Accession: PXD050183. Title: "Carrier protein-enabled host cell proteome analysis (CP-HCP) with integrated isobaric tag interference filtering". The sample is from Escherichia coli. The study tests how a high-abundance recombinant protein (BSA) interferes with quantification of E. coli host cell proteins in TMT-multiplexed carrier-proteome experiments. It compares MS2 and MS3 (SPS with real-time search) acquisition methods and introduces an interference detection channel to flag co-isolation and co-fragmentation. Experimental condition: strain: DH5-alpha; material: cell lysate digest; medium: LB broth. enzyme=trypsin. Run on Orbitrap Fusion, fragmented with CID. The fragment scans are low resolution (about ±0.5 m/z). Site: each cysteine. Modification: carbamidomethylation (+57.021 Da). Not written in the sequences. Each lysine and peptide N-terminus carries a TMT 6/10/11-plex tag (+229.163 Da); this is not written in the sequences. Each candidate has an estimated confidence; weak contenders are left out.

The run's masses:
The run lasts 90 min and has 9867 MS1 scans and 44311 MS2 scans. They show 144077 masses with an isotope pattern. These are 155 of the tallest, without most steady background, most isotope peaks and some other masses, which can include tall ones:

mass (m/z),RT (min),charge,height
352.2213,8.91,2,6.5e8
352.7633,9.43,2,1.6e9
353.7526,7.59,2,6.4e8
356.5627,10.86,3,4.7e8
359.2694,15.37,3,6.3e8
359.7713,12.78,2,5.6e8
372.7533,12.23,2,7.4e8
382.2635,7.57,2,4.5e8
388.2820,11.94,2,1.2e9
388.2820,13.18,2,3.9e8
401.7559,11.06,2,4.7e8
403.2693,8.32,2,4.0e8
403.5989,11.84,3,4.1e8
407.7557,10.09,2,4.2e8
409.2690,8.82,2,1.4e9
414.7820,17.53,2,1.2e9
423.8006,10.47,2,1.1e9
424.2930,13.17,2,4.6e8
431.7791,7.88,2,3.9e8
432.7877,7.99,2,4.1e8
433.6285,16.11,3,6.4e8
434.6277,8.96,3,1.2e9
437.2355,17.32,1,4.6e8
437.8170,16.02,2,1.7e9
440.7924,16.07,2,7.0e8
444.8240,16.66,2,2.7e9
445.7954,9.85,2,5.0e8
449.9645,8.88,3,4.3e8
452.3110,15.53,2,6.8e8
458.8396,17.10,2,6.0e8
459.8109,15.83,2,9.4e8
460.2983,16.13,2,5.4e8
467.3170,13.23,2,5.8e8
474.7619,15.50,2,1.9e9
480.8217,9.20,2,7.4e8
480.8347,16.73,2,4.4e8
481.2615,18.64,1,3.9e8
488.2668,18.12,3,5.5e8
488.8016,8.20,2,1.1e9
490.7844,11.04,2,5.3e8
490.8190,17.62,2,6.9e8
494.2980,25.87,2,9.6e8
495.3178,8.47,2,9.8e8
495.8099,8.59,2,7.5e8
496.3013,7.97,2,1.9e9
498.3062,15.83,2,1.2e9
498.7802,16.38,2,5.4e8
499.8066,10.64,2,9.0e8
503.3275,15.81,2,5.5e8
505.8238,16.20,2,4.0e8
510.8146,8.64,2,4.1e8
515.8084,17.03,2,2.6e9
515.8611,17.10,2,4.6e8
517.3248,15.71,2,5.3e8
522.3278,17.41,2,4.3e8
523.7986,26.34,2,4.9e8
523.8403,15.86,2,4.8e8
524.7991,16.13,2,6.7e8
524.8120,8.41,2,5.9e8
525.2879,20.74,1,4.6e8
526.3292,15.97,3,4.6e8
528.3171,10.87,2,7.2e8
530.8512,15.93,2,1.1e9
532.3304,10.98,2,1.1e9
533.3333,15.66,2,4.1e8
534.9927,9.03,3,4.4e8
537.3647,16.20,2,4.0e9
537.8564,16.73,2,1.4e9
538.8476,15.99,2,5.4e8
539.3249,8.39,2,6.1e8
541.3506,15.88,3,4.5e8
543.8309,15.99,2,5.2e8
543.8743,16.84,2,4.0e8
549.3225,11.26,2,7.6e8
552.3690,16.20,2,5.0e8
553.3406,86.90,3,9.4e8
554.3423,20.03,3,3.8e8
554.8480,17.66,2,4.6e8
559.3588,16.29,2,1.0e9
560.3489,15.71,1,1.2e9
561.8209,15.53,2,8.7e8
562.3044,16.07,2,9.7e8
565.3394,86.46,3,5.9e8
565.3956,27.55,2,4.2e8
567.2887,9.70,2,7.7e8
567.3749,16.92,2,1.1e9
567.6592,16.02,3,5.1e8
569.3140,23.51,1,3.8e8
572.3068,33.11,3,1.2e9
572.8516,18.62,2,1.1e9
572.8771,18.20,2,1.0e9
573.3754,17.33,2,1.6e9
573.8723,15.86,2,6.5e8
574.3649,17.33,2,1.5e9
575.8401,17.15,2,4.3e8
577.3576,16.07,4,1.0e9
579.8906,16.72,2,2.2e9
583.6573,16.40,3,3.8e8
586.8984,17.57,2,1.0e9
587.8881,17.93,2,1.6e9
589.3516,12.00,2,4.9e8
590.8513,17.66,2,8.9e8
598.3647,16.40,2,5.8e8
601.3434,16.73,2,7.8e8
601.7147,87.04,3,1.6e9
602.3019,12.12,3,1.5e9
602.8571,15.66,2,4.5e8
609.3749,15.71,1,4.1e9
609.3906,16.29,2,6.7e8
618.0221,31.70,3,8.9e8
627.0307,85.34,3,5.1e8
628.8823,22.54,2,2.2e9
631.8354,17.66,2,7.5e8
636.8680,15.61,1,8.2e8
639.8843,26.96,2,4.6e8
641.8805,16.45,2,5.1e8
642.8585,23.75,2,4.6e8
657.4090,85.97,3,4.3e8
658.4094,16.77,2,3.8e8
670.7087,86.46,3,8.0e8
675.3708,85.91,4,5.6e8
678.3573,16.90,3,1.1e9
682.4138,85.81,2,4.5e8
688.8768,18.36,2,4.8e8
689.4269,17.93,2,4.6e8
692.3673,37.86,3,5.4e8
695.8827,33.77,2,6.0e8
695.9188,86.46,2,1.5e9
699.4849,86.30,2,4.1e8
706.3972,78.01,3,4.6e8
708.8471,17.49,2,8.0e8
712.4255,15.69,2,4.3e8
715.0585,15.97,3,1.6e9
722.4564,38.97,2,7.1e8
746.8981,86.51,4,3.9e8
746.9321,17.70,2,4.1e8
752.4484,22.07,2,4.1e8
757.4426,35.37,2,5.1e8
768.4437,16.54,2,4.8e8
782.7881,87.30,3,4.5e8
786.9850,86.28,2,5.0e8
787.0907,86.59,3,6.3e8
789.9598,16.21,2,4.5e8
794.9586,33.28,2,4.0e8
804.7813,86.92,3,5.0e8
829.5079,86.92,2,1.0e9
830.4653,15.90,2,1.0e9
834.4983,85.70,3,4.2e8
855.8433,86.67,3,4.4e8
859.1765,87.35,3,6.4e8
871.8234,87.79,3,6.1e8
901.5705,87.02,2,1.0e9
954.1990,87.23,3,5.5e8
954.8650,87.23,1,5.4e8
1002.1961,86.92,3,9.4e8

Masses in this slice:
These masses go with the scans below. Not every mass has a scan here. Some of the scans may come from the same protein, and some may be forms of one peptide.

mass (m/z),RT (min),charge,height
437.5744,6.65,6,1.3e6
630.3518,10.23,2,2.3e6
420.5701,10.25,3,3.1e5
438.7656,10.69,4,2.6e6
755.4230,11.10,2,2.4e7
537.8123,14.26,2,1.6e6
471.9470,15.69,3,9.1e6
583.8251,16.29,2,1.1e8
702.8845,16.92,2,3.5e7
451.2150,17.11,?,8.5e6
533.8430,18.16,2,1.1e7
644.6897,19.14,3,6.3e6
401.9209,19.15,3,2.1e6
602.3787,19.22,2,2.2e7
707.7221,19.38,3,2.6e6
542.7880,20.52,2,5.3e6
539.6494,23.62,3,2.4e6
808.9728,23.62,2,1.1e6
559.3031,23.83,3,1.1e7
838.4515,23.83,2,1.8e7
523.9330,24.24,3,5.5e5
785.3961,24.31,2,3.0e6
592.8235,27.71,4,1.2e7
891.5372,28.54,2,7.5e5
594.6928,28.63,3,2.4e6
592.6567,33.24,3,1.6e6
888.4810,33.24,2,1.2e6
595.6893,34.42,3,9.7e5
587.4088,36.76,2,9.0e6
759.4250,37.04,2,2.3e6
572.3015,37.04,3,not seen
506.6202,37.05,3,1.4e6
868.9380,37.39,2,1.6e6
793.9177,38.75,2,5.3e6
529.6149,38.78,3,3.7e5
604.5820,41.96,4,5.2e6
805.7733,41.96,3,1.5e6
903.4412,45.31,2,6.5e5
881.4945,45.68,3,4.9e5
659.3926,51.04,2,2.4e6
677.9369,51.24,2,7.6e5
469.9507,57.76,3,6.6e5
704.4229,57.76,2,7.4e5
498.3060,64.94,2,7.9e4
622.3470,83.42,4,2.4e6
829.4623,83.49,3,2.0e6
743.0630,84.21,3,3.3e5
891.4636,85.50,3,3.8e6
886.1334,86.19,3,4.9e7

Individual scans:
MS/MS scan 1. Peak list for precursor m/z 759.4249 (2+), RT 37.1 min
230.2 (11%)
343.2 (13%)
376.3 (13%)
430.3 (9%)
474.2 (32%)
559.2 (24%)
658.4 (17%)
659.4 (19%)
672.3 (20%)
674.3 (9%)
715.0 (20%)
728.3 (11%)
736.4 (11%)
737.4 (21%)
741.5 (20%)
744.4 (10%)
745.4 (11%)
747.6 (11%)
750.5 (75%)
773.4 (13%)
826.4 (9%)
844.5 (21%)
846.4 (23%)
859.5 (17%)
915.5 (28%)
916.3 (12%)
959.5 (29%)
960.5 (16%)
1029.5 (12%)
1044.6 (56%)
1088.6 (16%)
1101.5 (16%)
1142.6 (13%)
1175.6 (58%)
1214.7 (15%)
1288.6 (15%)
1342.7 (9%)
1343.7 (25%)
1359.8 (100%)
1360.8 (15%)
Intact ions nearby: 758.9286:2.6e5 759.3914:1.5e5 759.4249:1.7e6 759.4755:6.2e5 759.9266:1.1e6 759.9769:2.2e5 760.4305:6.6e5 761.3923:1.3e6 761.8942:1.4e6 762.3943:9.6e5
Sequence: LSELTAAEGLER (prob. 99%)
Protein: 2-oxoglutarate dehydrogenase E1 component (sucA, P0AFG5)
Ion assignments: b1 (343.2) | b2 (430.3) | y4 (474.2) | b3 (559.2) | b4 (672.3) | y6 (674.3) | y7-NH3 (728.3) | y7 (745.4) | precursor-H2O 2+ (750.5) | b5 (773.4) | b6-H2O (826.4) | b6 (844.5) | y8 (846.4) | b7 (915.5) | b7 13C (916.3) | y9 (959.5) | y9 13C (960.5) | b8 (1044.6) | y10 (1088.6) | b9 (1101.5) | y11 (1175.6) | b10 (1214.7) | b11 (1343.7)

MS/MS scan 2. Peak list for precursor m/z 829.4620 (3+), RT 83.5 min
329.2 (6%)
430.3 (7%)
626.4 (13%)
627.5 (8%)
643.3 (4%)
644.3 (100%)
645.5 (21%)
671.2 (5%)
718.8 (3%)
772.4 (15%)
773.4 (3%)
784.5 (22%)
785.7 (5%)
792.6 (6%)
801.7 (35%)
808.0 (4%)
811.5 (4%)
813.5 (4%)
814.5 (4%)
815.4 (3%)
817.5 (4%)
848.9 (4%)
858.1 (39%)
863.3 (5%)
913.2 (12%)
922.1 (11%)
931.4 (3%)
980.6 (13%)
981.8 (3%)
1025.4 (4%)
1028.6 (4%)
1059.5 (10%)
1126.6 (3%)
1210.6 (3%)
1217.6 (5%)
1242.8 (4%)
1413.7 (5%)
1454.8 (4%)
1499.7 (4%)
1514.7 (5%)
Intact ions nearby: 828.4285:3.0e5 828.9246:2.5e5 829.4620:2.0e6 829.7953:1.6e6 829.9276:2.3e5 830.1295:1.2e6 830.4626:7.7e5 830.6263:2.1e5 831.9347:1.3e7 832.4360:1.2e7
Sequence: VTPVGTPVTEEDFLQPGNK (prob. 99%)
Protein: Fructose-1,6-bisphosphatase class 1 (fbp, Q8XCF0)
Ion assignments: b1 (329.2) | b2 (430.3) | b4 (626.4) | y4 (644.3) | y4 13C (645.5) | b12-H2O 2+ (718.8) | y5 (772.4) | y5 13C (773.4) | b6 (784.5) | b6 13C (785.7) | b13-H2O 2+ (792.6) | b13 2+ (801.7) | b14-H2O 2+ (848.9) | b14 2+ (858.1) | b15-H2O 2+ (913.2) | b15 2+ or y15-H2O 2+ (922.1) | b8 or y16 2+ (980.6) | b10 (1210.6) | b12 (1454.8)

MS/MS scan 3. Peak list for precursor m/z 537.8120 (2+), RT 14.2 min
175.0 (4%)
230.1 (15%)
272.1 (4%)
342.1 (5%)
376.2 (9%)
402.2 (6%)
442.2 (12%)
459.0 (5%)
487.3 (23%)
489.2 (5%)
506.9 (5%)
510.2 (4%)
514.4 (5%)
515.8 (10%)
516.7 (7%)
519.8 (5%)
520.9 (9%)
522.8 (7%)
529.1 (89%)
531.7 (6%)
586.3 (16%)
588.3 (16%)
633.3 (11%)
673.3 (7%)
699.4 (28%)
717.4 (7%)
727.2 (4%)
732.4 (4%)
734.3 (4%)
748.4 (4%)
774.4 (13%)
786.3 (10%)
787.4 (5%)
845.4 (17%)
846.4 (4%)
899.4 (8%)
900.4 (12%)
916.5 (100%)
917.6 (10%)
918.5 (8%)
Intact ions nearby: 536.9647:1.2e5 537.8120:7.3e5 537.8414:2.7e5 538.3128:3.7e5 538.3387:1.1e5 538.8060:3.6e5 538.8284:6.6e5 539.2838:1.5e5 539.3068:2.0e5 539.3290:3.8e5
Sequence: AGEVLSNR (prob. 99%)
Protein: NADH-quinone oxidoreductase subunit J (nuoJ, P0AFE2)
Ion assignments: y1 (175.0) | y2-NH3 (272.1) | y3 (376.2) | b3 (487.3) | y4 (489.2) | precursor-H2O 2+ (529.1) | b4 (586.3) | y5 (588.3) | b5 (699.4) | y6 (717.4) | y7 (774.4) | b6 (786.3) | b6 13C (787.4) | b7 (900.4)

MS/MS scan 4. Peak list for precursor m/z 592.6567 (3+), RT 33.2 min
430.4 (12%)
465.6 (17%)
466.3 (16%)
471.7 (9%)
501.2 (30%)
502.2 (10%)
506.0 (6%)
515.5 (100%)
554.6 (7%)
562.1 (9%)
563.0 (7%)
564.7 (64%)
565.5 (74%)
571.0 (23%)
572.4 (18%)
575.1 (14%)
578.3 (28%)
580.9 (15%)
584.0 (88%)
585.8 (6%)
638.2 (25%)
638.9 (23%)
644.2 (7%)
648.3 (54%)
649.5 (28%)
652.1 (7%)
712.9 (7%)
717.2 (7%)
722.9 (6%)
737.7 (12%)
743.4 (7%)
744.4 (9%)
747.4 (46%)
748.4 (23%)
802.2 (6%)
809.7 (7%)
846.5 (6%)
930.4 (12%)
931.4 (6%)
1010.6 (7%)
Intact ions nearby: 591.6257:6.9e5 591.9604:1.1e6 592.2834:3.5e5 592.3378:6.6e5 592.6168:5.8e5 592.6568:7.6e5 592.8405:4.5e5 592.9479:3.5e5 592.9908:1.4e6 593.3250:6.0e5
Sequence: GEDISAGAVVFPAGTR (prob. 90%)
Protein: Molybdopterin molybdenumtransferase (moeA, P12281)
Ion assignments: b7 2+ (430.4) | b8 2+ (465.6) | y5 (501.2) | y5 13C (502.2) | b9 2+ (515.5) | b10 2+ (564.7) | b11 2+ (638.2) | b4 (644.2) | y6 (648.3) | y6 13C (649.5) | y7 (747.4) | y7 13C (748.4) | b6 (802.2) | y8 (846.5) | b8 (930.4) | b8 13C (931.4)

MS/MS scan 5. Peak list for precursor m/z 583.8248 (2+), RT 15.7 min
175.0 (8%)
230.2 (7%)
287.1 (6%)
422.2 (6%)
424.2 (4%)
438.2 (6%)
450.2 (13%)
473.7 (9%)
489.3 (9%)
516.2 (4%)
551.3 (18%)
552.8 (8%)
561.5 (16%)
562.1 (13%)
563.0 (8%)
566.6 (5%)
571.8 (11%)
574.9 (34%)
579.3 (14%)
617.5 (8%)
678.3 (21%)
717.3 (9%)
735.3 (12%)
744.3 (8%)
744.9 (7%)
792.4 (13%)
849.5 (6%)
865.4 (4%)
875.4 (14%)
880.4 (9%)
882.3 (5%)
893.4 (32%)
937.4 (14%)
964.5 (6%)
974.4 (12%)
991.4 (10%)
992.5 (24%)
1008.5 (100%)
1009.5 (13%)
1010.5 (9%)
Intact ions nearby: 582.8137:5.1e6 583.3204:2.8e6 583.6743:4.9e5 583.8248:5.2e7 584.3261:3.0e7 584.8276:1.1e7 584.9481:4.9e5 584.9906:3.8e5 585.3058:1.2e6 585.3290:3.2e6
Sequence: GYEVGGTVR (prob. 99%)
Protein: 2-oxoglutarate dehydrogenase E1 component (sucA, P0AFG5)
Ion assignments: y1 (175.0) | b1 (287.1) | a2 (422.2) | b2 (450.2) | y5 (489.3) | a3 (551.3) | precursor-H2O 2+ (574.9) | b3 (579.3) | b4 (678.3) | y7 (717.3) | b5 (735.3) | b6 (792.4) | a7 (865.4) | b7-H2O (875.4) | y8 (880.4) | b7 (893.4) | a8 (964.5) | b8-H2O (974.4) | b8 (992.5)

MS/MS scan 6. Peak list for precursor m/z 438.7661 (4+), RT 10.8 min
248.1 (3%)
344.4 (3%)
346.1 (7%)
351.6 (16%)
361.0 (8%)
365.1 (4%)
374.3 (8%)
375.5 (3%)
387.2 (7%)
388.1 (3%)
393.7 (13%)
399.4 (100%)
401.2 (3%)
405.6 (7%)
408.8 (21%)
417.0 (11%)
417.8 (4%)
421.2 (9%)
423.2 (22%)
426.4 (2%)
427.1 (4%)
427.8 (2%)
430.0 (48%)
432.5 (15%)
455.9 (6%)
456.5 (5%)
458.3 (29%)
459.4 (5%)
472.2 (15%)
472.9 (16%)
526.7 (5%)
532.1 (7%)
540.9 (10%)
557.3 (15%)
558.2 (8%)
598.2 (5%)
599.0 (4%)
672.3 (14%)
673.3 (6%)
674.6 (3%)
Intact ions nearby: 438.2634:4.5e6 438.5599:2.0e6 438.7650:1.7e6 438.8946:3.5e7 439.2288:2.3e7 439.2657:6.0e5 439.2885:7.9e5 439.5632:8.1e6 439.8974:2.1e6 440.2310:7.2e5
Sequence: KNNQHDVAIVR (prob. 99%)
Protein: 2-oxoglutarate dehydrogenase E1 component (sucA, P0AFG5)
Ion assignments: b5 3+ (361.0) | y3 (387.2) | b6 3+ (399.4) | b7 3+ (432.5) | y4 (458.3) | y4 13C (459.4) | b4 2+ (472.2) | b5 2+ (540.9) | y5 (557.3) | y6 (672.3) | y6 13C (673.3)

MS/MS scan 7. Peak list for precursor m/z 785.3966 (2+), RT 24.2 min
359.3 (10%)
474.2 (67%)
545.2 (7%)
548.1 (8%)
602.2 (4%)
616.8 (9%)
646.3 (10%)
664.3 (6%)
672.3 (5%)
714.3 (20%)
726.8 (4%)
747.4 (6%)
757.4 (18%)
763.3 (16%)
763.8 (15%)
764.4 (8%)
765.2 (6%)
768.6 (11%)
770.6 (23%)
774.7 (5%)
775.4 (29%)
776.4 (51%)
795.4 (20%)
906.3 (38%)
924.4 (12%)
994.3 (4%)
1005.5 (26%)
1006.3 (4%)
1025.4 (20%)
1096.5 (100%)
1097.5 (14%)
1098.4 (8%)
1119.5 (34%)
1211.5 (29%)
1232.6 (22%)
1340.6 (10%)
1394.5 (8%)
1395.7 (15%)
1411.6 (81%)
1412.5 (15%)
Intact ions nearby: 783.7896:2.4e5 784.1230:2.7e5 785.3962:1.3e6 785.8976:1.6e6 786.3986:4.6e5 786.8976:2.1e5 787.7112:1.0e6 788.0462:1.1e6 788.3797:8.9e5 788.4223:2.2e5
Sequence: EDATEMVNLYR (prob. 99%)
Protein: 2-oxoglutarate dehydrogenase E1 component (sucA, P0AFG5)
Ion assignments: b1 (359.3) | b2 (474.2) | b3 (545.2) | b4 (646.3) | y5 (664.3) | a5 (747.4) | b5-H2O (757.4) | b5 (775.4) | precursor-H2O 2+ (776.4) | y6 (795.4) | b6 (906.3) | y7 (924.4) | b7 (1005.5) | y8 (1025.4) | y9 (1096.5) | y9 13C (1097.5) | b8 (1119.5) | y10 (1211.5) | b9 (1232.6) | b10 (1395.7)

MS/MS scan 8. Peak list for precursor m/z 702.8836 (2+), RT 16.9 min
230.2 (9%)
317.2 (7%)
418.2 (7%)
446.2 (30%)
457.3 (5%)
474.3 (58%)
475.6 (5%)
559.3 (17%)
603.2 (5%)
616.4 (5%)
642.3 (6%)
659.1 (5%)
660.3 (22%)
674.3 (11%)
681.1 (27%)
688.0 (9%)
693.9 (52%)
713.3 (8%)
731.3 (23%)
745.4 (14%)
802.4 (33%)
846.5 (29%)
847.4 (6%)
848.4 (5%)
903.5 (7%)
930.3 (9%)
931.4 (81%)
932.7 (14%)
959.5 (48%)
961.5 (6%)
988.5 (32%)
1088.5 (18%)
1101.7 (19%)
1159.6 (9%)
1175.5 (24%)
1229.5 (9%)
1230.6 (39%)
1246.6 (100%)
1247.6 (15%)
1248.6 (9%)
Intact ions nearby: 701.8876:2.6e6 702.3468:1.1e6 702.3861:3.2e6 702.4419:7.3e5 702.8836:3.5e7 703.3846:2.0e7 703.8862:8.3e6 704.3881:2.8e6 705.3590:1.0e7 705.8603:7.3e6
Compared with scan 1, the neutral mass is about 113.08 Da lighter. Recurring here: that scan's y4, y6, y7, y8, y9 and y10. Shifted by that mass: that scan's b2 to 317.2 (b1 here), b3 to 446.2 (b2 here), b4 to 559.3 (b3 here), b5 to 660.3 (b4 here), b6 to 731.3 (b5 here).
Sequence: SELTAAEGLER (prob. 99%)
Protein: 2-oxoglutarate dehydrogenase E1 component (sucA, P0AFG5)
Ion assignments: b1 (317.2) | a2 (418.2) | b2 (446.2) | y4-NH3 (457.3) | y4 (474.3) | b3 (559.3) | y5 (603.2) | b4-H2O (642.3) | b4 (660.3) | y6 (674.3) | precursor-H2O 2+ (693.9) | b5-H2O (713.3) | b5 (731.3) | y7 (745.4) | b6 (802.4) | y8 (846.5) | y8 13C (847.4) | a7 (903.5) | b7 (931.4) | y9 (959.5) | b8 (988.5) | y10 (1088.5) | b9 (1101.7) | b10 (1230.6)

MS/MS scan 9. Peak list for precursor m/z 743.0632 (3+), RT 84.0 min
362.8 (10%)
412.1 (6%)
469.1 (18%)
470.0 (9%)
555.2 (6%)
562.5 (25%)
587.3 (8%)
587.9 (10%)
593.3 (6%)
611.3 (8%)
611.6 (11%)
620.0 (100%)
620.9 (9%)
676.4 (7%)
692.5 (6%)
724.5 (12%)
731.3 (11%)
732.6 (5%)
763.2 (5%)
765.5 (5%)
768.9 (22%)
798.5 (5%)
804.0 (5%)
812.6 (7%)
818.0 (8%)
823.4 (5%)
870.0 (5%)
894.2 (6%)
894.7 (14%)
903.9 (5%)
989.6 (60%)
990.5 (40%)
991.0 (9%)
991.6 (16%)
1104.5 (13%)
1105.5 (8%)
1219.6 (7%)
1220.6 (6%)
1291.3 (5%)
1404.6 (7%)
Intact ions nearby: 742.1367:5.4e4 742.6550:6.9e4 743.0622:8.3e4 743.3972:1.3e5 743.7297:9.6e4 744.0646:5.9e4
Sequence: PIFHVNADDPEAVAFVTR (prob. 99%)
Protein: 2-oxoglutarate dehydrogenase E1 component (sucA, P0AFG5)
Ion assignments: b4 2+ (362.8) | b6 2+ (469.1) | b8 2+ (562.5) | b3 (587.3) | y5 (593.3) | b9-NH3 2+ or b9-H2O 2+ (611.3) | b9 2+ (620.0) | y6 (692.5) | b4 or b11-NH3 2+ (724.5) | b12 2+ (768.9) | b13 2+ (818.0) | b5 (823.4) | y16 2+ (894.7) | y9 (989.6) | y9 13C (990.5) | y10 (1104.5) | y10 13C (1105.5) | y11 (1219.6) | y13 (1404.6)

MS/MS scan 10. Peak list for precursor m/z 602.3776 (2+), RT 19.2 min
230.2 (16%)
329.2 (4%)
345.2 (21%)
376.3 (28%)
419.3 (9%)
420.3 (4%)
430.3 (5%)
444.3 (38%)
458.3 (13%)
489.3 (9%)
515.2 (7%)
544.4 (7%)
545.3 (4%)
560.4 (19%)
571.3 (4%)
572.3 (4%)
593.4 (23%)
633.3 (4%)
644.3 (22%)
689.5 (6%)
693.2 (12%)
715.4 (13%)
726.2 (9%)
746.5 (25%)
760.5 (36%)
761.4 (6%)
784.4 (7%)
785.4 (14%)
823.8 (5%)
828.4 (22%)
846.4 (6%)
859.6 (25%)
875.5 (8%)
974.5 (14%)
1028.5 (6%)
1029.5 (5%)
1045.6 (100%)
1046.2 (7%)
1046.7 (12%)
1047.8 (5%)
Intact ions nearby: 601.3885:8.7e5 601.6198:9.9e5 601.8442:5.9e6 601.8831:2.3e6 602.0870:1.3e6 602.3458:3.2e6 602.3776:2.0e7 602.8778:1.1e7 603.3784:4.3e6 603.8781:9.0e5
Sequence: VDAEAIK (prob. 95%)
Protein: Conjugal transfer protein TraG (A8V30_32385, A0A223HH58)
Ion assignments: b1 (329.2) | y4 2+ (345.2) | y1 (376.3) | b2 (444.3) | y2 (489.3) | b3 (515.2) | y3 (560.4) | precursor-H2O 2+ (593.4) | b4 (644.3) | y4 (689.5) | b5 (715.4) | y5 (760.5) | y5 13C (761.4) | b6 (828.4) | y6 (875.5)

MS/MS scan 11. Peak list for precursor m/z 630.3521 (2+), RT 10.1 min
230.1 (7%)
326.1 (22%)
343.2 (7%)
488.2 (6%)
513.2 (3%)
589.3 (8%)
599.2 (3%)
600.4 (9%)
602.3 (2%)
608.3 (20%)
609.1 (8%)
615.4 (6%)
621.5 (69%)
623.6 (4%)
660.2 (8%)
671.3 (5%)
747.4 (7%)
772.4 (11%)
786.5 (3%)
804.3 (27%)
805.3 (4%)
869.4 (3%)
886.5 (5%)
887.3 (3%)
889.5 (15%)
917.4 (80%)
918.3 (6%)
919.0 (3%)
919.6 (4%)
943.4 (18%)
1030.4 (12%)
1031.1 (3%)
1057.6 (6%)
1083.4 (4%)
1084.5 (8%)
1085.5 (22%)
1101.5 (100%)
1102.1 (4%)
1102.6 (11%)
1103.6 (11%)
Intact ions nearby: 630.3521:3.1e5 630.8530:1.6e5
Sequence: SGNTASGLPAR (prob. 99%)
Protein: Molybdopterin molybdenumtransferase (moeA, P12281)
Ion assignments: y3-NH3 (326.1) | y3 (343.2) | b3 (488.2) | y5 (513.2) | b4 (589.3) | y6 (600.4) | precursor-H2O 2+ (621.5) | b5 (660.2) | y7 (671.3) | b6 (747.4) | y8 (772.4) | b7-H2O (786.5) | b7 (804.3) | b7 13C (805.3) | y9-NH3 (869.4) | y9 (886.5) | y9 13C (887.3) | a8 (889.5) | b8 (917.4) | b8 13C (918.3) | y10 (943.4) | a10 (1057.6) | b10 (1085.5)

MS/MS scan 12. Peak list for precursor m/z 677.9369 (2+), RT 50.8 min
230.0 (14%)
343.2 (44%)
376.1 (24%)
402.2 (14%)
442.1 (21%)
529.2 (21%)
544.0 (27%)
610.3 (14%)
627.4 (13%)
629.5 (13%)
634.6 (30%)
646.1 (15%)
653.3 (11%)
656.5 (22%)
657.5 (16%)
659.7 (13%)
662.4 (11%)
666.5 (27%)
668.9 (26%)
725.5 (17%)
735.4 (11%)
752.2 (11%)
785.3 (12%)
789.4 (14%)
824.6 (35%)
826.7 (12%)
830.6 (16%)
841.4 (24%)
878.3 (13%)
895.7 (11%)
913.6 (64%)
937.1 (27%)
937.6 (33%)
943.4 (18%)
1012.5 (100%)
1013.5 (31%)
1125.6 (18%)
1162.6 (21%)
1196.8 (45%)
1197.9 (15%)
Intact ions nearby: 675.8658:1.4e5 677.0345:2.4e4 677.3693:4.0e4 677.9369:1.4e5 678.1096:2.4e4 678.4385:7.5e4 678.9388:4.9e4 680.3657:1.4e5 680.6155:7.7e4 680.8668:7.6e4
Sequence: IVSPVVIGSVR (prob. 99%)
Protein: 2-oxoglutarate dehydrogenase E1 component (sucA, P0AFG5)
Ion assignments: b1 (343.2) | b2 (442.1) | b3 (529.2) | precursor-H2O 2+ (668.9) | b5 (725.5) | b6 (824.6) | y9 (913.6) | b7 (937.6) | y10 (1012.5) | y10 13C (1013.5) | b10-H2O (1162.6)

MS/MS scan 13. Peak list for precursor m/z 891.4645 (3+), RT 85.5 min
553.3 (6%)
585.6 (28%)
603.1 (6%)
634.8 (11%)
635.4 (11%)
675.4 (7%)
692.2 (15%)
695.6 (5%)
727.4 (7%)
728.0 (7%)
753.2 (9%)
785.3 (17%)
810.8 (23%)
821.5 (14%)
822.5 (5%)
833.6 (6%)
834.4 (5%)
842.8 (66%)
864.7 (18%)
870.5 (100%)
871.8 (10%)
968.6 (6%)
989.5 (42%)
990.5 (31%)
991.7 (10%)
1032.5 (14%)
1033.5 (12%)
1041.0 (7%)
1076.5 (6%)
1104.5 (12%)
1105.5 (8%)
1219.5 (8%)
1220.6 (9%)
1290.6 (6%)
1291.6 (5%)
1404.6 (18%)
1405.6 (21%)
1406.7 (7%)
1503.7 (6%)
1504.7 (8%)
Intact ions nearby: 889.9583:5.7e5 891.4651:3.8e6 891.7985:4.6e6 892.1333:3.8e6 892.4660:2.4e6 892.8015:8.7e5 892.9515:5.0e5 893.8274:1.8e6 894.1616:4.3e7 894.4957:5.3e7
Relative to scan 9, the neutral mass is about 445.20 Da heavier. Recurring here: scan 9's y9, y10, y11 and y13. Shifted by that mass, divided by the ion's charge: scan 9's b3 to 1032.5 (b7 here), b4 2+ to 585.6 (b8 2+ here), b8 2+ to 785.3 (b12 2+ here), b9 2+ to 842.8 (b13 2+ here), b13 2+ to 1041.0 (b17 2+ here).
Sequence: M[+15.9949]VQAPIFHVNADDPEAVAFVTR (prob. 99%)
Protein: 2-oxoglutarate dehydrogenase E1 component (sucA, P0AFG5)
Ion assignments: b8 2+ (585.6) | b9 2+ (634.8) | y6 or b10 2+ (692.2) | b11 2+ (727.4) | b12 2+ (785.3) | b13-H2O 2+ (833.6) | b13 2+ (842.8) | y9 (989.5) | y9 13C (990.5) | b7 (1032.5) | b7 13C (1033.5) | b17 2+ (1041.0) | b18 2+ (1076.5) | y10 (1104.5) | y10 13C (1105.5) | y11 (1219.5) | y12 (1290.6) | y12 13C (1291.6) | y13 (1404.6) | y14 (1503.7)

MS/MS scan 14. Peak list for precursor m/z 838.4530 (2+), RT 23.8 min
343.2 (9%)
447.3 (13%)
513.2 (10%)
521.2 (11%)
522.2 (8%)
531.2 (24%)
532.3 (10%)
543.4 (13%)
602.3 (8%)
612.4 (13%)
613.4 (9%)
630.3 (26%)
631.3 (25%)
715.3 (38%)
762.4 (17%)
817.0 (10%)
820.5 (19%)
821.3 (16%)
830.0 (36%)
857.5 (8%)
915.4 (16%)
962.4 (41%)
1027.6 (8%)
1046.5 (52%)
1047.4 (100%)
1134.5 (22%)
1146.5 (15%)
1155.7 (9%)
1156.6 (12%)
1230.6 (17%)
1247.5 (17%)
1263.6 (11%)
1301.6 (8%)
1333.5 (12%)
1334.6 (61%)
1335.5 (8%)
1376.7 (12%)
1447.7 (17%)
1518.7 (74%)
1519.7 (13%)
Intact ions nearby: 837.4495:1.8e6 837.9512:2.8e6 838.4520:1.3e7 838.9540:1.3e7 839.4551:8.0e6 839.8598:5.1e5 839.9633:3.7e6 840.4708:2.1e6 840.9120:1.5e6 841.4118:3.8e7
Sequence: ISTVPEAVEMQSR (prob. 90%)
Protein: 2-oxoglutarate dehydrogenase E1 component (sucA, P0AFG5)
Ion assignments: b1 (343.2) | b3-H2O (513.2) | y4 (521.2) | b3 (531.2) | b3 13C (532.3) | a4 (602.3) | b4-H2O (612.4) | b4 (630.3) | y7 (820.5) | y9 (1046.5) | b9 (1155.7) | y12 (1333.5)

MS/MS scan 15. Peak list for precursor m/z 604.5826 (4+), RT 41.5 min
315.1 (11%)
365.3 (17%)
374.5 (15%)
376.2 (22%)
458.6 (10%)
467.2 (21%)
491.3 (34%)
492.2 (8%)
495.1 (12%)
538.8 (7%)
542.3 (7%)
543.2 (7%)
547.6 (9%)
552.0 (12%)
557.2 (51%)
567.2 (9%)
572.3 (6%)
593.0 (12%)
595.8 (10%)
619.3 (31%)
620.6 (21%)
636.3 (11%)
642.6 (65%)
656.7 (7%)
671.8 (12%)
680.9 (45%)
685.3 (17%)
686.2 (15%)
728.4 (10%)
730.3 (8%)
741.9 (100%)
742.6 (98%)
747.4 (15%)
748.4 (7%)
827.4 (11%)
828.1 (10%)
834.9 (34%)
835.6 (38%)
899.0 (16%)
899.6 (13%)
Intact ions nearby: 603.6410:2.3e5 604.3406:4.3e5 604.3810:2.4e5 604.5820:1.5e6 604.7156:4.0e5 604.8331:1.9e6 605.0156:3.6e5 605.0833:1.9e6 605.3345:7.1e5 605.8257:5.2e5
Sequence: GHQHANLDPLGLWQQDK (prob. 99%)
Protein: 2-oxoglutarate dehydrogenase E1 component (sucA, P0AFG5)
Ion assignments: y1 (376.2) | y5 2+ (467.2) | y2 (491.3) | y2 13C (492.2) | b12 3+ (495.1) | b8 2+ (552.0) | b13 3+ (557.2) | y3 (619.3) | b15 3+ (642.6) | b10 2+ (656.7) | b16 3+ (680.9) | b11 2+ (685.3) | y4-NH3 (730.3) | b12 2+ (741.9) | y4 (747.4) | y4 13C (748.4) | b13 2+ (834.9) | b14 2+ (899.0)

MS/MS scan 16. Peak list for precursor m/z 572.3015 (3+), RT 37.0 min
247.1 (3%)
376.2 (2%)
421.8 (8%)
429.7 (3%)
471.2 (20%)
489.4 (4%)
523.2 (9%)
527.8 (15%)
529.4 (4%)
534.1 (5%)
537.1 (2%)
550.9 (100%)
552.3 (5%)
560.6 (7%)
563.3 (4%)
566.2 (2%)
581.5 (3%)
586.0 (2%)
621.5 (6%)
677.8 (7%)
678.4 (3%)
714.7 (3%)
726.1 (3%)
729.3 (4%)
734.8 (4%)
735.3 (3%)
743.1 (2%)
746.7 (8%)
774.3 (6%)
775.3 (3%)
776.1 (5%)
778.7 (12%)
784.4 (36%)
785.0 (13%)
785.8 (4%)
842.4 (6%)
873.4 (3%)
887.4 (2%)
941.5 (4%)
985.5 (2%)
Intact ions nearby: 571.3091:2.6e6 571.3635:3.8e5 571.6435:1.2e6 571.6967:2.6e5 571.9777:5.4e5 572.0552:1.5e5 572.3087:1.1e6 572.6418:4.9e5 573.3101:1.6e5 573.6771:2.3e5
Sequence: QQQDLVNDALNVE (prob. 90%)
Protein: 2-oxoglutarate dehydrogenase E1 component (sucA, P0AFG5)
Ion assignments: y2 (247.1) | b5 2+ (421.8) | b6 2+ (471.2) | b10 2+ (677.8) | b4 (729.3) | y7 (774.3) | b12 2+ (784.4) | b5 (842.4) | y8 (873.4) | b6 (941.5)

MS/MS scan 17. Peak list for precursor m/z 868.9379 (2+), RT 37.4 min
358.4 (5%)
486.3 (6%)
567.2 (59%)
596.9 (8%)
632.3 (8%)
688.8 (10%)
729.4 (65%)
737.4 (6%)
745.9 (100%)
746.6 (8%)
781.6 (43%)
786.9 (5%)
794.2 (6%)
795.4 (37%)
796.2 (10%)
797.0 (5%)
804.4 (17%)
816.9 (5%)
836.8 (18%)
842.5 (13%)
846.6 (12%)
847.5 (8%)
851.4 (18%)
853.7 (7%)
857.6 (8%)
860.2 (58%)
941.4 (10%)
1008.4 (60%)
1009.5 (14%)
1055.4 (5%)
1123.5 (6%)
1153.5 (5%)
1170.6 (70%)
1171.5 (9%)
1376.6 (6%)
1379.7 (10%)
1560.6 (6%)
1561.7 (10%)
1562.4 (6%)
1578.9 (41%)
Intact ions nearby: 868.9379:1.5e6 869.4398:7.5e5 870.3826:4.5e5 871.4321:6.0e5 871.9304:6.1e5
Sequence: not identified

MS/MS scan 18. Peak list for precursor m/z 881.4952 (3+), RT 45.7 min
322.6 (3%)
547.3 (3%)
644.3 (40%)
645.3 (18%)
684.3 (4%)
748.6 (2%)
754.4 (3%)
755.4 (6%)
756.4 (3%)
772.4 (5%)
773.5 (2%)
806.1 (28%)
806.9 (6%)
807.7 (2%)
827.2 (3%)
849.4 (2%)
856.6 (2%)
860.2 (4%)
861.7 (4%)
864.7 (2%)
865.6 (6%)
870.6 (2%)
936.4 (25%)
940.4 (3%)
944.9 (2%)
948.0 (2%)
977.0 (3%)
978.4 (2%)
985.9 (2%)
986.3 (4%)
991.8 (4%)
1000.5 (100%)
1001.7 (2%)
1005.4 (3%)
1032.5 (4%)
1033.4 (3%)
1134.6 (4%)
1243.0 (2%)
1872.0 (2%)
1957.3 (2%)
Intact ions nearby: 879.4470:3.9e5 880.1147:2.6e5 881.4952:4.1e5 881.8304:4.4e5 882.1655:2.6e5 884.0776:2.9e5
Compared with scan 2, the neutral mass is about 156.10 Da heavier. Recurring here: scan 2's y4 and y5. Moved by the same mass, divided by the ion's charge: that scan's b6 to 940.4 (b7 here), b14 2+ to 936.4 (b15 2+ here).
Sequence: RVTPVGTPVTEEDFLQPGNK (prob. 90%)
Protein: Fructose-1,6-bisphosphatase class 1 (fbp, Q8XCF0)
Ion assignments: y4 2+ (322.6) | y3 (547.3) | y4 (644.3) | y4 13C (645.3) | b11 2+ (684.3) | y5-NH3 (755.4) | y5-NH3 13C (756.4) | y5 (772.4) | y5 13C (773.5) | b13 2+ (806.1) | b15 2+ (936.4) | b7 (940.4) | b16 2+ (1000.5) | y7 (1032.5) | y7 13C (1033.4)

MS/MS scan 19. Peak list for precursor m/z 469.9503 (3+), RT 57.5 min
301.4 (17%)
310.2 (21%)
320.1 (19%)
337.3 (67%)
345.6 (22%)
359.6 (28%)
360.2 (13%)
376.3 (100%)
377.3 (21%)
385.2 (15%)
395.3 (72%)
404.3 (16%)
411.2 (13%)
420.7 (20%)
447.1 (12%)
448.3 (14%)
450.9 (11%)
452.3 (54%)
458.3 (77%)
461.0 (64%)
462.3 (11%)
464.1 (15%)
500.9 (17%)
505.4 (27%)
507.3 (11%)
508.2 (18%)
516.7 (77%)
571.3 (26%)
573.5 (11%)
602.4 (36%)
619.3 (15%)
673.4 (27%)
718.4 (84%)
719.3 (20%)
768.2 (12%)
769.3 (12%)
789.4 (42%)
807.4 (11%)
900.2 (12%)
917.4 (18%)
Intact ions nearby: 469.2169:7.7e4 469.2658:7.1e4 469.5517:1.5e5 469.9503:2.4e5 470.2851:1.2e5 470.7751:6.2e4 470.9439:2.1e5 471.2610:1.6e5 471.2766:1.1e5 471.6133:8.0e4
Sequence: LDLFANEK (prob. 99%)
Protein: Fructose-1,6-bisphosphatase class 1 (fbp, Q8XCF0)
Ion assignments: y3 2+ (310.2) | y4 2+ (345.6) | b4 2+ (359.6) | y1 (376.3) | y1 13C (377.3) | b5 2+ (395.3) | b6 2+ (452.3) | b2 (458.3) | precursor-H2O 3+ (464.1) | b7 2+ (516.7) | b3 (571.3) | y3-NH3 (602.4) | y3 (619.3) | y4-NH3 (673.4) | b4 (718.4) | b4 13C (719.3) | b5 (789.4)

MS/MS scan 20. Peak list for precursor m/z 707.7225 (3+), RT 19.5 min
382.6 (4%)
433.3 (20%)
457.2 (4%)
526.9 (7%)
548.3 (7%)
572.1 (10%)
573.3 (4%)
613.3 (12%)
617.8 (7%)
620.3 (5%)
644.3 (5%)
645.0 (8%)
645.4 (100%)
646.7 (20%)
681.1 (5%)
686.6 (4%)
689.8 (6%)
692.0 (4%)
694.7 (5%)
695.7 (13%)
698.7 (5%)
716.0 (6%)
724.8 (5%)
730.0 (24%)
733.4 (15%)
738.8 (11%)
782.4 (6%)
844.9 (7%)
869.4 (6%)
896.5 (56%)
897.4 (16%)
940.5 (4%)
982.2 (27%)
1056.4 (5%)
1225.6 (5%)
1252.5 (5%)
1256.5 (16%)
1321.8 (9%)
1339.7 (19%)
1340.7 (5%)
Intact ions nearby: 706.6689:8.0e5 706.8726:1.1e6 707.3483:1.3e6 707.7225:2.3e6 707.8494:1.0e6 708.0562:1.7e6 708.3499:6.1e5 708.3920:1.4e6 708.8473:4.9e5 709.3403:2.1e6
Sequence: GGIYLYPSTASHPDGK (prob. 99%)
Protein: Fructose-1,6-bisphosphatase class 1 (fbp, Q8XCF0)
Ion assignments: y2 (433.3) | b3 (457.2) | y3 (548.3) | y10 2+ (613.3) | b4 (620.3) | y4 (645.4) | y11 2+ (694.7) | b12-H2O 2+ (730.0) | b5 (733.4) | b12 2+ (738.8) | y5 (782.4) | b14 2+ (844.9) | y6 (869.4) | b6 (896.5) | b6 13C (897.4) | y7 (940.5) | y10 (1225.6) | b11-H2O (1321.8) | b11 (1339.7) | b11 13C (1340.7)

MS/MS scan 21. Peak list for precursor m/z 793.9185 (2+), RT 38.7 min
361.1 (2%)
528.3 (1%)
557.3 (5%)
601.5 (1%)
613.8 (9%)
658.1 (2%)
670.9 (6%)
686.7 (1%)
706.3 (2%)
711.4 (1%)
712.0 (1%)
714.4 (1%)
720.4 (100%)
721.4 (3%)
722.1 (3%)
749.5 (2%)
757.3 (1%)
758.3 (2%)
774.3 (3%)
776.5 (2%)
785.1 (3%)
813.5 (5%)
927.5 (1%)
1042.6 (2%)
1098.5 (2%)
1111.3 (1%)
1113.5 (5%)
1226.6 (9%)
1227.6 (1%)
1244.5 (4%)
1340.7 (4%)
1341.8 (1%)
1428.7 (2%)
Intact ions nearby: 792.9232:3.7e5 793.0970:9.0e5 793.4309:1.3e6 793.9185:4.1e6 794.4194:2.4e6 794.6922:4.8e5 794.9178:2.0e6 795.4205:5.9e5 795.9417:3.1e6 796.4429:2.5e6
Compared with scan 16, the neutral mass is about 128.06 Da lighter. Shared peaks include that scan's y7. Moved by the same mass, divided by the ion's charge: that scan's b6 to 813.5 (b5 here), b10 2+ to 613.8 (b9 2+ here).
Sequence: QQDLVNDALNVE (prob. 90%)
Protein: 2-oxoglutarate dehydrogenase E1 component (sucA, P0AFG5)
Ion assignments: y3 (361.1) | b9 2+ (613.8) | y7 (774.3) | precursor-H2O 2+ (785.1) | b5 (813.5) | b6 (927.5) | b7 (1042.6) | b8 (1113.5) | b9 (1226.6) | b9 13C (1227.6) | b10 (1340.7) | b10 13C (1341.8)

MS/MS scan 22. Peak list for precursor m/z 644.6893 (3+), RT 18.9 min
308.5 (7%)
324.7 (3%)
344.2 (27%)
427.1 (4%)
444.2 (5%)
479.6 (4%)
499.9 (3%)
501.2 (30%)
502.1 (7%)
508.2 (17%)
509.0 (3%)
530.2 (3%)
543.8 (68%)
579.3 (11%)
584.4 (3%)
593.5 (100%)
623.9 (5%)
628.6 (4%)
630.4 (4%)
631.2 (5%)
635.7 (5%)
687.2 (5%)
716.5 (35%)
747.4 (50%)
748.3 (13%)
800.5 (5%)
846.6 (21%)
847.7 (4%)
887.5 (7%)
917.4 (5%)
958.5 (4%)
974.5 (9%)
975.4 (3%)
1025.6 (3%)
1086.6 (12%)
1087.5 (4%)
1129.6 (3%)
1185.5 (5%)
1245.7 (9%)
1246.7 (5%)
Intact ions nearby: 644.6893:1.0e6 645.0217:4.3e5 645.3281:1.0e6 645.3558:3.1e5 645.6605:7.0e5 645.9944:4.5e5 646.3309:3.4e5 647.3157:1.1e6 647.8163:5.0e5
Relative to scan 4, the neutral mass is about 156.10 Da heavier. Recurring here: that scan's y5, y7 and y8. Moved by the same mass, divided by the ion's charge: that scan's b6 to 958.5 (b7 here), b7 2+ to 508.2 (b8 2+ here), b8 to 1086.6 (b9 here), b8 2+ to 543.8 (b9 2+ here), b9 2+ to 593.5 (b10 2+ here).
Sequence: RGEDISAGAVVFPAGTR (prob. 99%)
Protein: Molybdopterin molybdenumtransferase (moeA, P12281)
Ion assignments: y6 2+ (324.7) | b4 2+ (344.2) | b6 2+ (444.2) | y5 (501.2) | y5 13C (502.1) | b8 2+ (508.2) | b9 2+ (543.8) | b10-H2O 2+ (584.4) | b10 2+ (593.5) | b12 2+ (716.5) | y7 (747.4) | y7 13C (748.3) | y8 (846.6) | y8 13C (847.7) | b6 (887.5) | y9 (917.4) | b7 (958.5) | y10 (974.5) | y10 13C (975.4) | b9 (1086.6) | b9 13C (1087.5) | b10 (1185.5) | y13 (1245.7) | y13 13C (1246.7)

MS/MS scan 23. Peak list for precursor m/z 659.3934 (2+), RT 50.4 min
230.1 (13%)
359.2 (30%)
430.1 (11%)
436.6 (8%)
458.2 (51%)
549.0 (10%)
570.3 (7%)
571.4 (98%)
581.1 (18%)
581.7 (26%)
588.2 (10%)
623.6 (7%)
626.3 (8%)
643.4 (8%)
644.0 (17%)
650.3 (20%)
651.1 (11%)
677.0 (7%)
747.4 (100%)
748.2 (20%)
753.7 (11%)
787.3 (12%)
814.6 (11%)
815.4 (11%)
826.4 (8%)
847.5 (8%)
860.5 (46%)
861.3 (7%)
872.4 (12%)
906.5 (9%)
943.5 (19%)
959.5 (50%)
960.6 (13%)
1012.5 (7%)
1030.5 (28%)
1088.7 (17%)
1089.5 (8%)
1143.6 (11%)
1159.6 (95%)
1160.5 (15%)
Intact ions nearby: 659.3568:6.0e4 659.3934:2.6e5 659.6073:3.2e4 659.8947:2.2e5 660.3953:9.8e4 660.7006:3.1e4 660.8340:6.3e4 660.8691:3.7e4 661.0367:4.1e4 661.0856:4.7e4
Sequence: EVIPFGASLR (prob. 99%)
Protein: 2-oxoglutarate dehydrogenase E1 component (sucA, P0AFG5)
Ion assignments: b1 (359.2) | a2 (430.1) | b2 (458.2) | b3 (571.4) | y6 or b4-H2O (650.3) | y7 (747.4) | b5 (815.4) | y8 (860.5) | y8 13C (861.3) | b6 (872.4) | b7 (943.5) | y9 (959.5) | y9 13C (960.6) | b8-H2O (1012.5) | b8 (1030.5) | b9 (1143.6)

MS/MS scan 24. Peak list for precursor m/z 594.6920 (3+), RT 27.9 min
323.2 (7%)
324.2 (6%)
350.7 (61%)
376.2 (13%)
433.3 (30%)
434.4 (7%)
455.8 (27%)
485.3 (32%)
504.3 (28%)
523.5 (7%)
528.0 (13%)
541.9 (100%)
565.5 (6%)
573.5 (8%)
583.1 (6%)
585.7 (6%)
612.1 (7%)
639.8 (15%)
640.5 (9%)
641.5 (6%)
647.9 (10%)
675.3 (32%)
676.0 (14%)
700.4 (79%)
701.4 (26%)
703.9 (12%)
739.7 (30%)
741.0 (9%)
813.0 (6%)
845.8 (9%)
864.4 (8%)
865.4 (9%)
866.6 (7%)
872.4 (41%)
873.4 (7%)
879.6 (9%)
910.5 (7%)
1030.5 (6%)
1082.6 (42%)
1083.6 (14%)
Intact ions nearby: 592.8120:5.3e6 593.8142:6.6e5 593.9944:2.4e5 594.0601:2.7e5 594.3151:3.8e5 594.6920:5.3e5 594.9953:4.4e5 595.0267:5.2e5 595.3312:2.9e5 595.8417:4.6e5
Sequence: ADIASGQPLPVAGK (prob. 90%)
Protein: Molybdopterin molybdenumtransferase (moeA, P12281)
Ion assignments: y5 2+ (350.7) | y1 (376.2) | y2 (433.3) | y2 13C (434.4) | y7 2+ (455.8) | b8 2+ (485.3) | y3 (504.3) | b9 2+ (541.9) | b11 2+ (639.8) | b12 2+ (675.3) | y5 (700.4) | y5 13C (701.4) | b13 2+ (703.9) | b7 (872.4) | b7 13C (873.4) | y7 (910.5) | b9 (1082.6) | b9 13C (1083.6)

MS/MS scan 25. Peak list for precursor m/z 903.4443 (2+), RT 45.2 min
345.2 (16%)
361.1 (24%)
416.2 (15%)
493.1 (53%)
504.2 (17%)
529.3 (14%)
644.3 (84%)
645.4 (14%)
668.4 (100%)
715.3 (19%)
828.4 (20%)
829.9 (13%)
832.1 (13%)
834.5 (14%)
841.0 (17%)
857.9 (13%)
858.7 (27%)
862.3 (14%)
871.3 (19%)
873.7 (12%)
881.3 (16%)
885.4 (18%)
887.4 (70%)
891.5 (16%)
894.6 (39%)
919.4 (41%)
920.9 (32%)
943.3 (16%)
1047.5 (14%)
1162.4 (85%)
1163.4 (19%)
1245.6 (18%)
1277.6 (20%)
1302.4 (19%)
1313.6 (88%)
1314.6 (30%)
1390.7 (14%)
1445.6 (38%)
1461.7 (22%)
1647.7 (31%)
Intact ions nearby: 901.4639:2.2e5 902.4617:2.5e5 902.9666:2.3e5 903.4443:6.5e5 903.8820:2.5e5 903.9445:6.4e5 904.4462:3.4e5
Sequence: DALDAGDCVVAEWR (prob. 99%)
Protein: 2-oxoglutarate dehydrogenase E1 component (sucA, P0AFG5)
Ion assignments: b1 (345.2) | y2 (361.1) | b2 (416.2) | b3 (529.3) | b4 (644.3) | b4 13C (645.4) | b5 (715.3) | b7 (887.4) | precursor-H2O 2+ (894.6) | y7 (919.4) | b8 (1047.5) | y10 (1162.4) | y10 13C (1163.4) | b10 (1245.6) | y11 (1277.6) | y12 (1390.7) | b12 (1445.6) | y13 (1461.7)

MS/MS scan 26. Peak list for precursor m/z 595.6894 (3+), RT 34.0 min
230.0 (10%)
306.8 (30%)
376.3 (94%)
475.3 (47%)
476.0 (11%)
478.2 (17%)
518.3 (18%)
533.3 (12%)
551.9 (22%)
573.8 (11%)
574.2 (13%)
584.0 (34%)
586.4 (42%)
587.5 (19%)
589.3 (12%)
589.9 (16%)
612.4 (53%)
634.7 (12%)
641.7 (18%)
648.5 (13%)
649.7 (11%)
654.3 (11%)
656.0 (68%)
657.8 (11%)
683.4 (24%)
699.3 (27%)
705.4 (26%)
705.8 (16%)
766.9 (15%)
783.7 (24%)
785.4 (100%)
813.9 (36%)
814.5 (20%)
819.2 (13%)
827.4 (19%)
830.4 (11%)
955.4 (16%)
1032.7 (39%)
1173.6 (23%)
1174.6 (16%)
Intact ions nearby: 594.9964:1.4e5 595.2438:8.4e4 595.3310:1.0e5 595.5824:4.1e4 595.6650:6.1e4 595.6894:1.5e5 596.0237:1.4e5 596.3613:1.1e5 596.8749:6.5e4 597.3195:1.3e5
Sequence: QEVLQQFAHVK (prob. 99%)
Protein: 2-oxoglutarate dehydrogenase E1 component (sucA, P0AFG5)
Ion assignments: y3 2+ (306.8) | y1 (376.3) | y2 (475.3) | b6 2+ (478.2) | b7 2+ (551.9) | b3 (586.4) | precursor-H2O 3+ (589.9) | y3 (612.4) | b9 2+ (656.0) | y4 (683.4) | b4 (699.3) | b10 2+ or y10-H2O 2+ (705.4) | b5 (827.4) | y5 (830.4) | b6 (955.4) | b8 (1173.6) | b8 13C (1174.6)

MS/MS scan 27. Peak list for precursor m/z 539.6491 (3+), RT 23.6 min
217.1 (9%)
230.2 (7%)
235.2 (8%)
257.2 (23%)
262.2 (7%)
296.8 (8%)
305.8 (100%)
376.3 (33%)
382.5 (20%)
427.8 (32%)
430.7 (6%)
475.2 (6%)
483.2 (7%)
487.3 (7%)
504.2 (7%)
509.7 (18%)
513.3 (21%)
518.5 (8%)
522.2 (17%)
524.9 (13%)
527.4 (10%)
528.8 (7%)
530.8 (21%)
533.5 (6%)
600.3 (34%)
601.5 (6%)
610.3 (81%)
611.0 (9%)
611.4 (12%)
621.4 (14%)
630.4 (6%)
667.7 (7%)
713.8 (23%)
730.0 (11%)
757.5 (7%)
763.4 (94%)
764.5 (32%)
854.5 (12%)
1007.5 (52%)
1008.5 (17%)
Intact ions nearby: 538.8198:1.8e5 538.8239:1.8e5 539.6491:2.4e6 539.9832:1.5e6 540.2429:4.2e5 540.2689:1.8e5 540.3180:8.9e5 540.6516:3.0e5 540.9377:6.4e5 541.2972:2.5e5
Sequence: EQLYPFPHK (prob. 99%)
Protein: 2-oxoglutarate dehydrogenase E1 component (sucA, P0AFG5)
Ion assignments: y2 2+ (257.2) | y3 2+ (305.8) | y1 (376.3) | b4 2+ (382.5) | y5 2+ (427.8) | b5 2+ (430.7) | b2 (487.3) | b6 2+ (504.2) | y6 2+ (509.7) | y2 (513.3) | b3 (600.3) | b3 13C (601.5) | y3 (610.3) | b8 2+ (621.4) | y4 (757.5) | b4 (763.4) | b4 13C (764.5) | y5 (854.5) | b6 (1007.5) | b6 13C (1008.5)

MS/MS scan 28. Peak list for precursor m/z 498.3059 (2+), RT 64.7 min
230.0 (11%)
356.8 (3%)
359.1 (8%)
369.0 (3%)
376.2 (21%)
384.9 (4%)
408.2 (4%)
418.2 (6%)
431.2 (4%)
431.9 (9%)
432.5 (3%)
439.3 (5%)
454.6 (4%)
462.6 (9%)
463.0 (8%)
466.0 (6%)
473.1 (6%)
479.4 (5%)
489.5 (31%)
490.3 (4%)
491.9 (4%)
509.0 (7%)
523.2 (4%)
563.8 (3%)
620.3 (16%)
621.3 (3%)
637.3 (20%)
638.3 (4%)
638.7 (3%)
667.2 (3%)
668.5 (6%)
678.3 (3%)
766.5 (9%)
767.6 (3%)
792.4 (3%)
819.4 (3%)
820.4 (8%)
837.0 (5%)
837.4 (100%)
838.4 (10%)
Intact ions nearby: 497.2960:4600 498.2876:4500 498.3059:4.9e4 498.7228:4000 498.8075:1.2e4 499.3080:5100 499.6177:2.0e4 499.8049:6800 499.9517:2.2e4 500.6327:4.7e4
Sequence: unassigned

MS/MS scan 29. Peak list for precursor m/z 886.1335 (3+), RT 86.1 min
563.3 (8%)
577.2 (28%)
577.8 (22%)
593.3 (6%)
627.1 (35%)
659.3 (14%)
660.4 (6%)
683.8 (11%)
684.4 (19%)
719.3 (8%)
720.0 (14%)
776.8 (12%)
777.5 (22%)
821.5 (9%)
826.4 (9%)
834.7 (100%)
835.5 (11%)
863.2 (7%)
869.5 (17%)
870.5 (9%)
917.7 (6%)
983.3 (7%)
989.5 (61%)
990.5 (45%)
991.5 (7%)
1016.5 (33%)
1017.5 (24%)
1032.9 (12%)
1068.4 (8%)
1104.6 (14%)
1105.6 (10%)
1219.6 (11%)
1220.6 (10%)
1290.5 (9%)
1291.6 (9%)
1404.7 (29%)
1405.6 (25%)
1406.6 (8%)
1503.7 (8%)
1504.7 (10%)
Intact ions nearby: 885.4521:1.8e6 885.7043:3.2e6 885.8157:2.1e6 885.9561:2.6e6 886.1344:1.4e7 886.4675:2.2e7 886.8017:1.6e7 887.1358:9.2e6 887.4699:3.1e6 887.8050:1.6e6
Against scan 13, the neutral mass is about 15.99 Da lighter. Shared peaks include scan 13's y9, y10, y11, y12, y13 and y14. Moved by the same mass, divided by the ion's charge: that scan's b7 to 1016.5, b8 2+ to 577.2, b9 2+ to 627.1, b11 2+ to 719.3, b12 2+ to 776.8.
Sequence: MVQAPIFHVNADDPEAVAFVTR (prob. 99%)
Protein: 2-oxoglutarate dehydrogenase E1 component (sucA, P0AFG5)
Ion assignments: b8 2+ (577.2) | y5 (593.3) | b9 2+ (627.1) | b4 (659.3) | b4 13C (660.4) | b10 2+ (683.8) | b11 2+ (719.3) | b12 2+ (776.8) | b13 2+ (834.7) | b6 (869.5) | b6 13C (870.5) | b16 2+ (983.3) | y9 (989.5) | y9 13C (990.5) | b7 (1016.5) | b7 13C (1017.5) | b17 2+ (1032.9) | b18 2+ (1068.4) | y10 (1104.6) | y10 13C (1105.6) | y11 (1219.6) | y12 (1290.5) | y12 13C (1291.6) | y13 (1404.7) | y13 13C (1405.6) | y14 (1503.7) | y14 13C (1504.7)

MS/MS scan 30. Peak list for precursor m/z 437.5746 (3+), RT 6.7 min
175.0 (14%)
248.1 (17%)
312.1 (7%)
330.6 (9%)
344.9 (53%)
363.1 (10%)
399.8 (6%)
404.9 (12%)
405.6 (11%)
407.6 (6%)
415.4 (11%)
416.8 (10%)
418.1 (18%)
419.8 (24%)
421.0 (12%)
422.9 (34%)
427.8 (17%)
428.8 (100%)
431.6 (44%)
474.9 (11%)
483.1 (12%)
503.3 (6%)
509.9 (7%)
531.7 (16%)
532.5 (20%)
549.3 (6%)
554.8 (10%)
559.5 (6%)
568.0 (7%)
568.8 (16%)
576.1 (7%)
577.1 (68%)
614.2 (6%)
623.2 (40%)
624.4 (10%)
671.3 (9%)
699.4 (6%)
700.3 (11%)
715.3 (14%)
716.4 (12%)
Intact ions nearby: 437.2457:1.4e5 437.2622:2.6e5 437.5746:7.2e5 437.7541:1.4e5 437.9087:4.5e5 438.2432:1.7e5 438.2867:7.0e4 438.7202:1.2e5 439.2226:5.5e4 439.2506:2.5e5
Sequence: STNRPYTSR (prob. 65%)
Protein: Fructose-1,6-bisphosphatase class 1 (fbp, Q8XCF0), if the peptide is right
Ion assignments: y1 (175.0) | y5 2+ (312.1) | b4 2+ (344.9) | y3 (363.1) | b2 (418.1) | precursor-H2O 3+ (431.6) | b6 2+ (474.9) | b8 2+ (568.8) | y5 (623.2) | y5 13C (624.4)

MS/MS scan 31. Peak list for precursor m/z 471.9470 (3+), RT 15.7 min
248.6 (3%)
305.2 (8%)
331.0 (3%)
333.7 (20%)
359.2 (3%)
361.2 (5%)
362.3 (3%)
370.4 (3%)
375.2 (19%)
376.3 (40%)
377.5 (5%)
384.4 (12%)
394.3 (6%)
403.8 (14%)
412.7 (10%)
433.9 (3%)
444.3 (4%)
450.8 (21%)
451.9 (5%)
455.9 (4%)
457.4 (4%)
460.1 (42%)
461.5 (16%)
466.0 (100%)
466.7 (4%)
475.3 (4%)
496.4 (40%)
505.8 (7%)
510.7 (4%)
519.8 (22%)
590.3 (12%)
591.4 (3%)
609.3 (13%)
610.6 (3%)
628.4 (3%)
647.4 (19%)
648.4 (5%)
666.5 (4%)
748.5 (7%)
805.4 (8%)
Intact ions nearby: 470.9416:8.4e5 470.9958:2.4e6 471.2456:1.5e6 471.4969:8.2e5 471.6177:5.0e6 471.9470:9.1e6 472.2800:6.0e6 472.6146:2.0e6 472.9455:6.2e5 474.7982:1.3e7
Sequence: EHLGTGDVK (prob. 99%)
Protein: 2-oxoglutarate dehydrogenase E1 component (sucA, P0AFG5)
Ion assignments: b2 2+ (248.6) | b3 2+ (305.2) | b4 2+ (333.7) | y5 2+ or b5-H2O 2+ (375.2) | y1 (376.3) | b5 2+ (384.4) | b6 2+ (412.7) | y7-H2O 2+ (450.8) | y7 2+ (460.1) | precursor-H2O 3+ (466.0) | y2 (475.3) | b2 (496.4) | y3 (590.3) | y3 13C (591.4) | b3 (609.3) | y4 (647.4) | b4 (666.5) | y5 (748.5) | y6 (805.4)

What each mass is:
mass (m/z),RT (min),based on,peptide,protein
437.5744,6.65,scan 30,STNRPYTSR (uncertain),"fbp, if the peptide is right"
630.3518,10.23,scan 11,SGNTASGLPAR,moeA
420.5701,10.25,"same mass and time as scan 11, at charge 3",SGNTASGLPAR,moeA
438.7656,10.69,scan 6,KNNQHDVAIVR,sucA
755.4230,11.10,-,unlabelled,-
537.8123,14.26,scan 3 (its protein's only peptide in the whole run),AGEVLSNR,nuoJ (rests on one peptide)
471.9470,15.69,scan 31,EHLGTGDVK,sucA
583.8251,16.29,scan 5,GYEVGGTVR,sucA
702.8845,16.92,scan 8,SELTAAEGLER,sucA
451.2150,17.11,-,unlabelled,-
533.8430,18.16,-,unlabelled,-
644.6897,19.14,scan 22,RGEDISAGAVVFPAGTR,moeA
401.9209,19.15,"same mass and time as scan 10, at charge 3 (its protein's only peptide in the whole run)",VDAEAIK,Conjugal transfer protein TraG (A0A223HH58) (rests on one peptide)
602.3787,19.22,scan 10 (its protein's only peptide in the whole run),VDAEAIK,Conjugal transfer protein TraG (A0A223HH58) (rests on one peptide)
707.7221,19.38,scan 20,GGIYLYPSTASHPDGK,fbp
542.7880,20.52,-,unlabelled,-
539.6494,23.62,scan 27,EQLYPFPHK,sucA
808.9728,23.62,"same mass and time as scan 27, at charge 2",EQLYPFPHK,sucA
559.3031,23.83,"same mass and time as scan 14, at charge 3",ISTVPEAVEMQSR,sucA
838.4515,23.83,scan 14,ISTVPEAVEMQSR,sucA
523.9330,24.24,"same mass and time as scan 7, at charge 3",EDATEMVNLYR,sucA
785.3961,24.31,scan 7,EDATEMVNLYR,sucA
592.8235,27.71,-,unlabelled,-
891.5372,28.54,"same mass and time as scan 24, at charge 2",ADIASGQPLPVAGK,moeA
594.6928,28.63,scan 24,ADIASGQPLPVAGK,moeA
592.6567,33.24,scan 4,GEDISAGAVVFPAGTR,moeA
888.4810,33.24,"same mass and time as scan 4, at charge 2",GEDISAGAVVFPAGTR,moeA
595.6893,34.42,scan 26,QEVLQQFAHVK,sucA
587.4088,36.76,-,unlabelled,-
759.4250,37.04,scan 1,LSELTAAEGLER,sucA
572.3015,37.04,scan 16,QQQDLVNDALNVE,sucA
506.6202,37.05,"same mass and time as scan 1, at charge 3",LSELTAAEGLER,sucA
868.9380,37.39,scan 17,unlabelled,-
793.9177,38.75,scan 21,QQDLVNDALNVE,sucA
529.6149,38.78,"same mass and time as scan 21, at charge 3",QQDLVNDALNVE,sucA
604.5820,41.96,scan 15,GHQHANLDPLGLWQQDK,sucA
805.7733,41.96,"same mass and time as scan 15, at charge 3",GHQHANLDPLGLWQQDK,sucA
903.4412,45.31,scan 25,DALDAGDCVVAEWR,sucA
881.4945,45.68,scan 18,RVTPVGTPVTEEDFLQPGNK,fbp
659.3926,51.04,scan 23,EVIPFGASLR,sucA
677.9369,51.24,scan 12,IVSPVVIGSVR,sucA
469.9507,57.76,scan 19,LDLFANEK,fbp
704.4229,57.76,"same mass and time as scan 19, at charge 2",LDLFANEK,fbp
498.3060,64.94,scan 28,unlabelled,-
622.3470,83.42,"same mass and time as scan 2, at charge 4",VTPVGTPVTEEDFLQPGNK,fbp
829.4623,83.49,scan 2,VTPVGTPVTEEDFLQPGNK,fbp
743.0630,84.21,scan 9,PIFHVNADDPEAVAFVTR,sucA
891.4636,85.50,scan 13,M[+15.9949]VQAPIFHVNADDPEAVAFVTR,sucA
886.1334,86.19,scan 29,MVQAPIFHVNADDPEAVAFVTR,sucA

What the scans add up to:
- Scans 1, 5, 6, 7, 8, 9, 12, 13, 14, 15, 16, 21, 23, 25, 26, 27, 29 and 31: 17 peptides of 2-oxoglutarate dehydrogenase E1 component (sucA, P0AFG5). These scans cover residues 103-119, 204-215, 288-296, 325-335, 377-385, 414-435, 500-524, 561-573, 834-844, 846-854, 857-867, 891-900 and 921-933 of its 933 residues.
- Scans 2, 18, 19 and 20: 4 peptides of Fructose-1,6-bisphosphatase class 1 (fbp, Q8XCF0). These scans cover residues 65-72, 133-152 and 254-269 of its 332 residues. Scan 30 may belong here too.
- Scans 4, 11, 22 and 24: 4 peptides of Molybdopterin molybdenumtransferase (moeA, P12281). These scans cover residues 66-79, 139-155 and 320-330 of its 411 residues.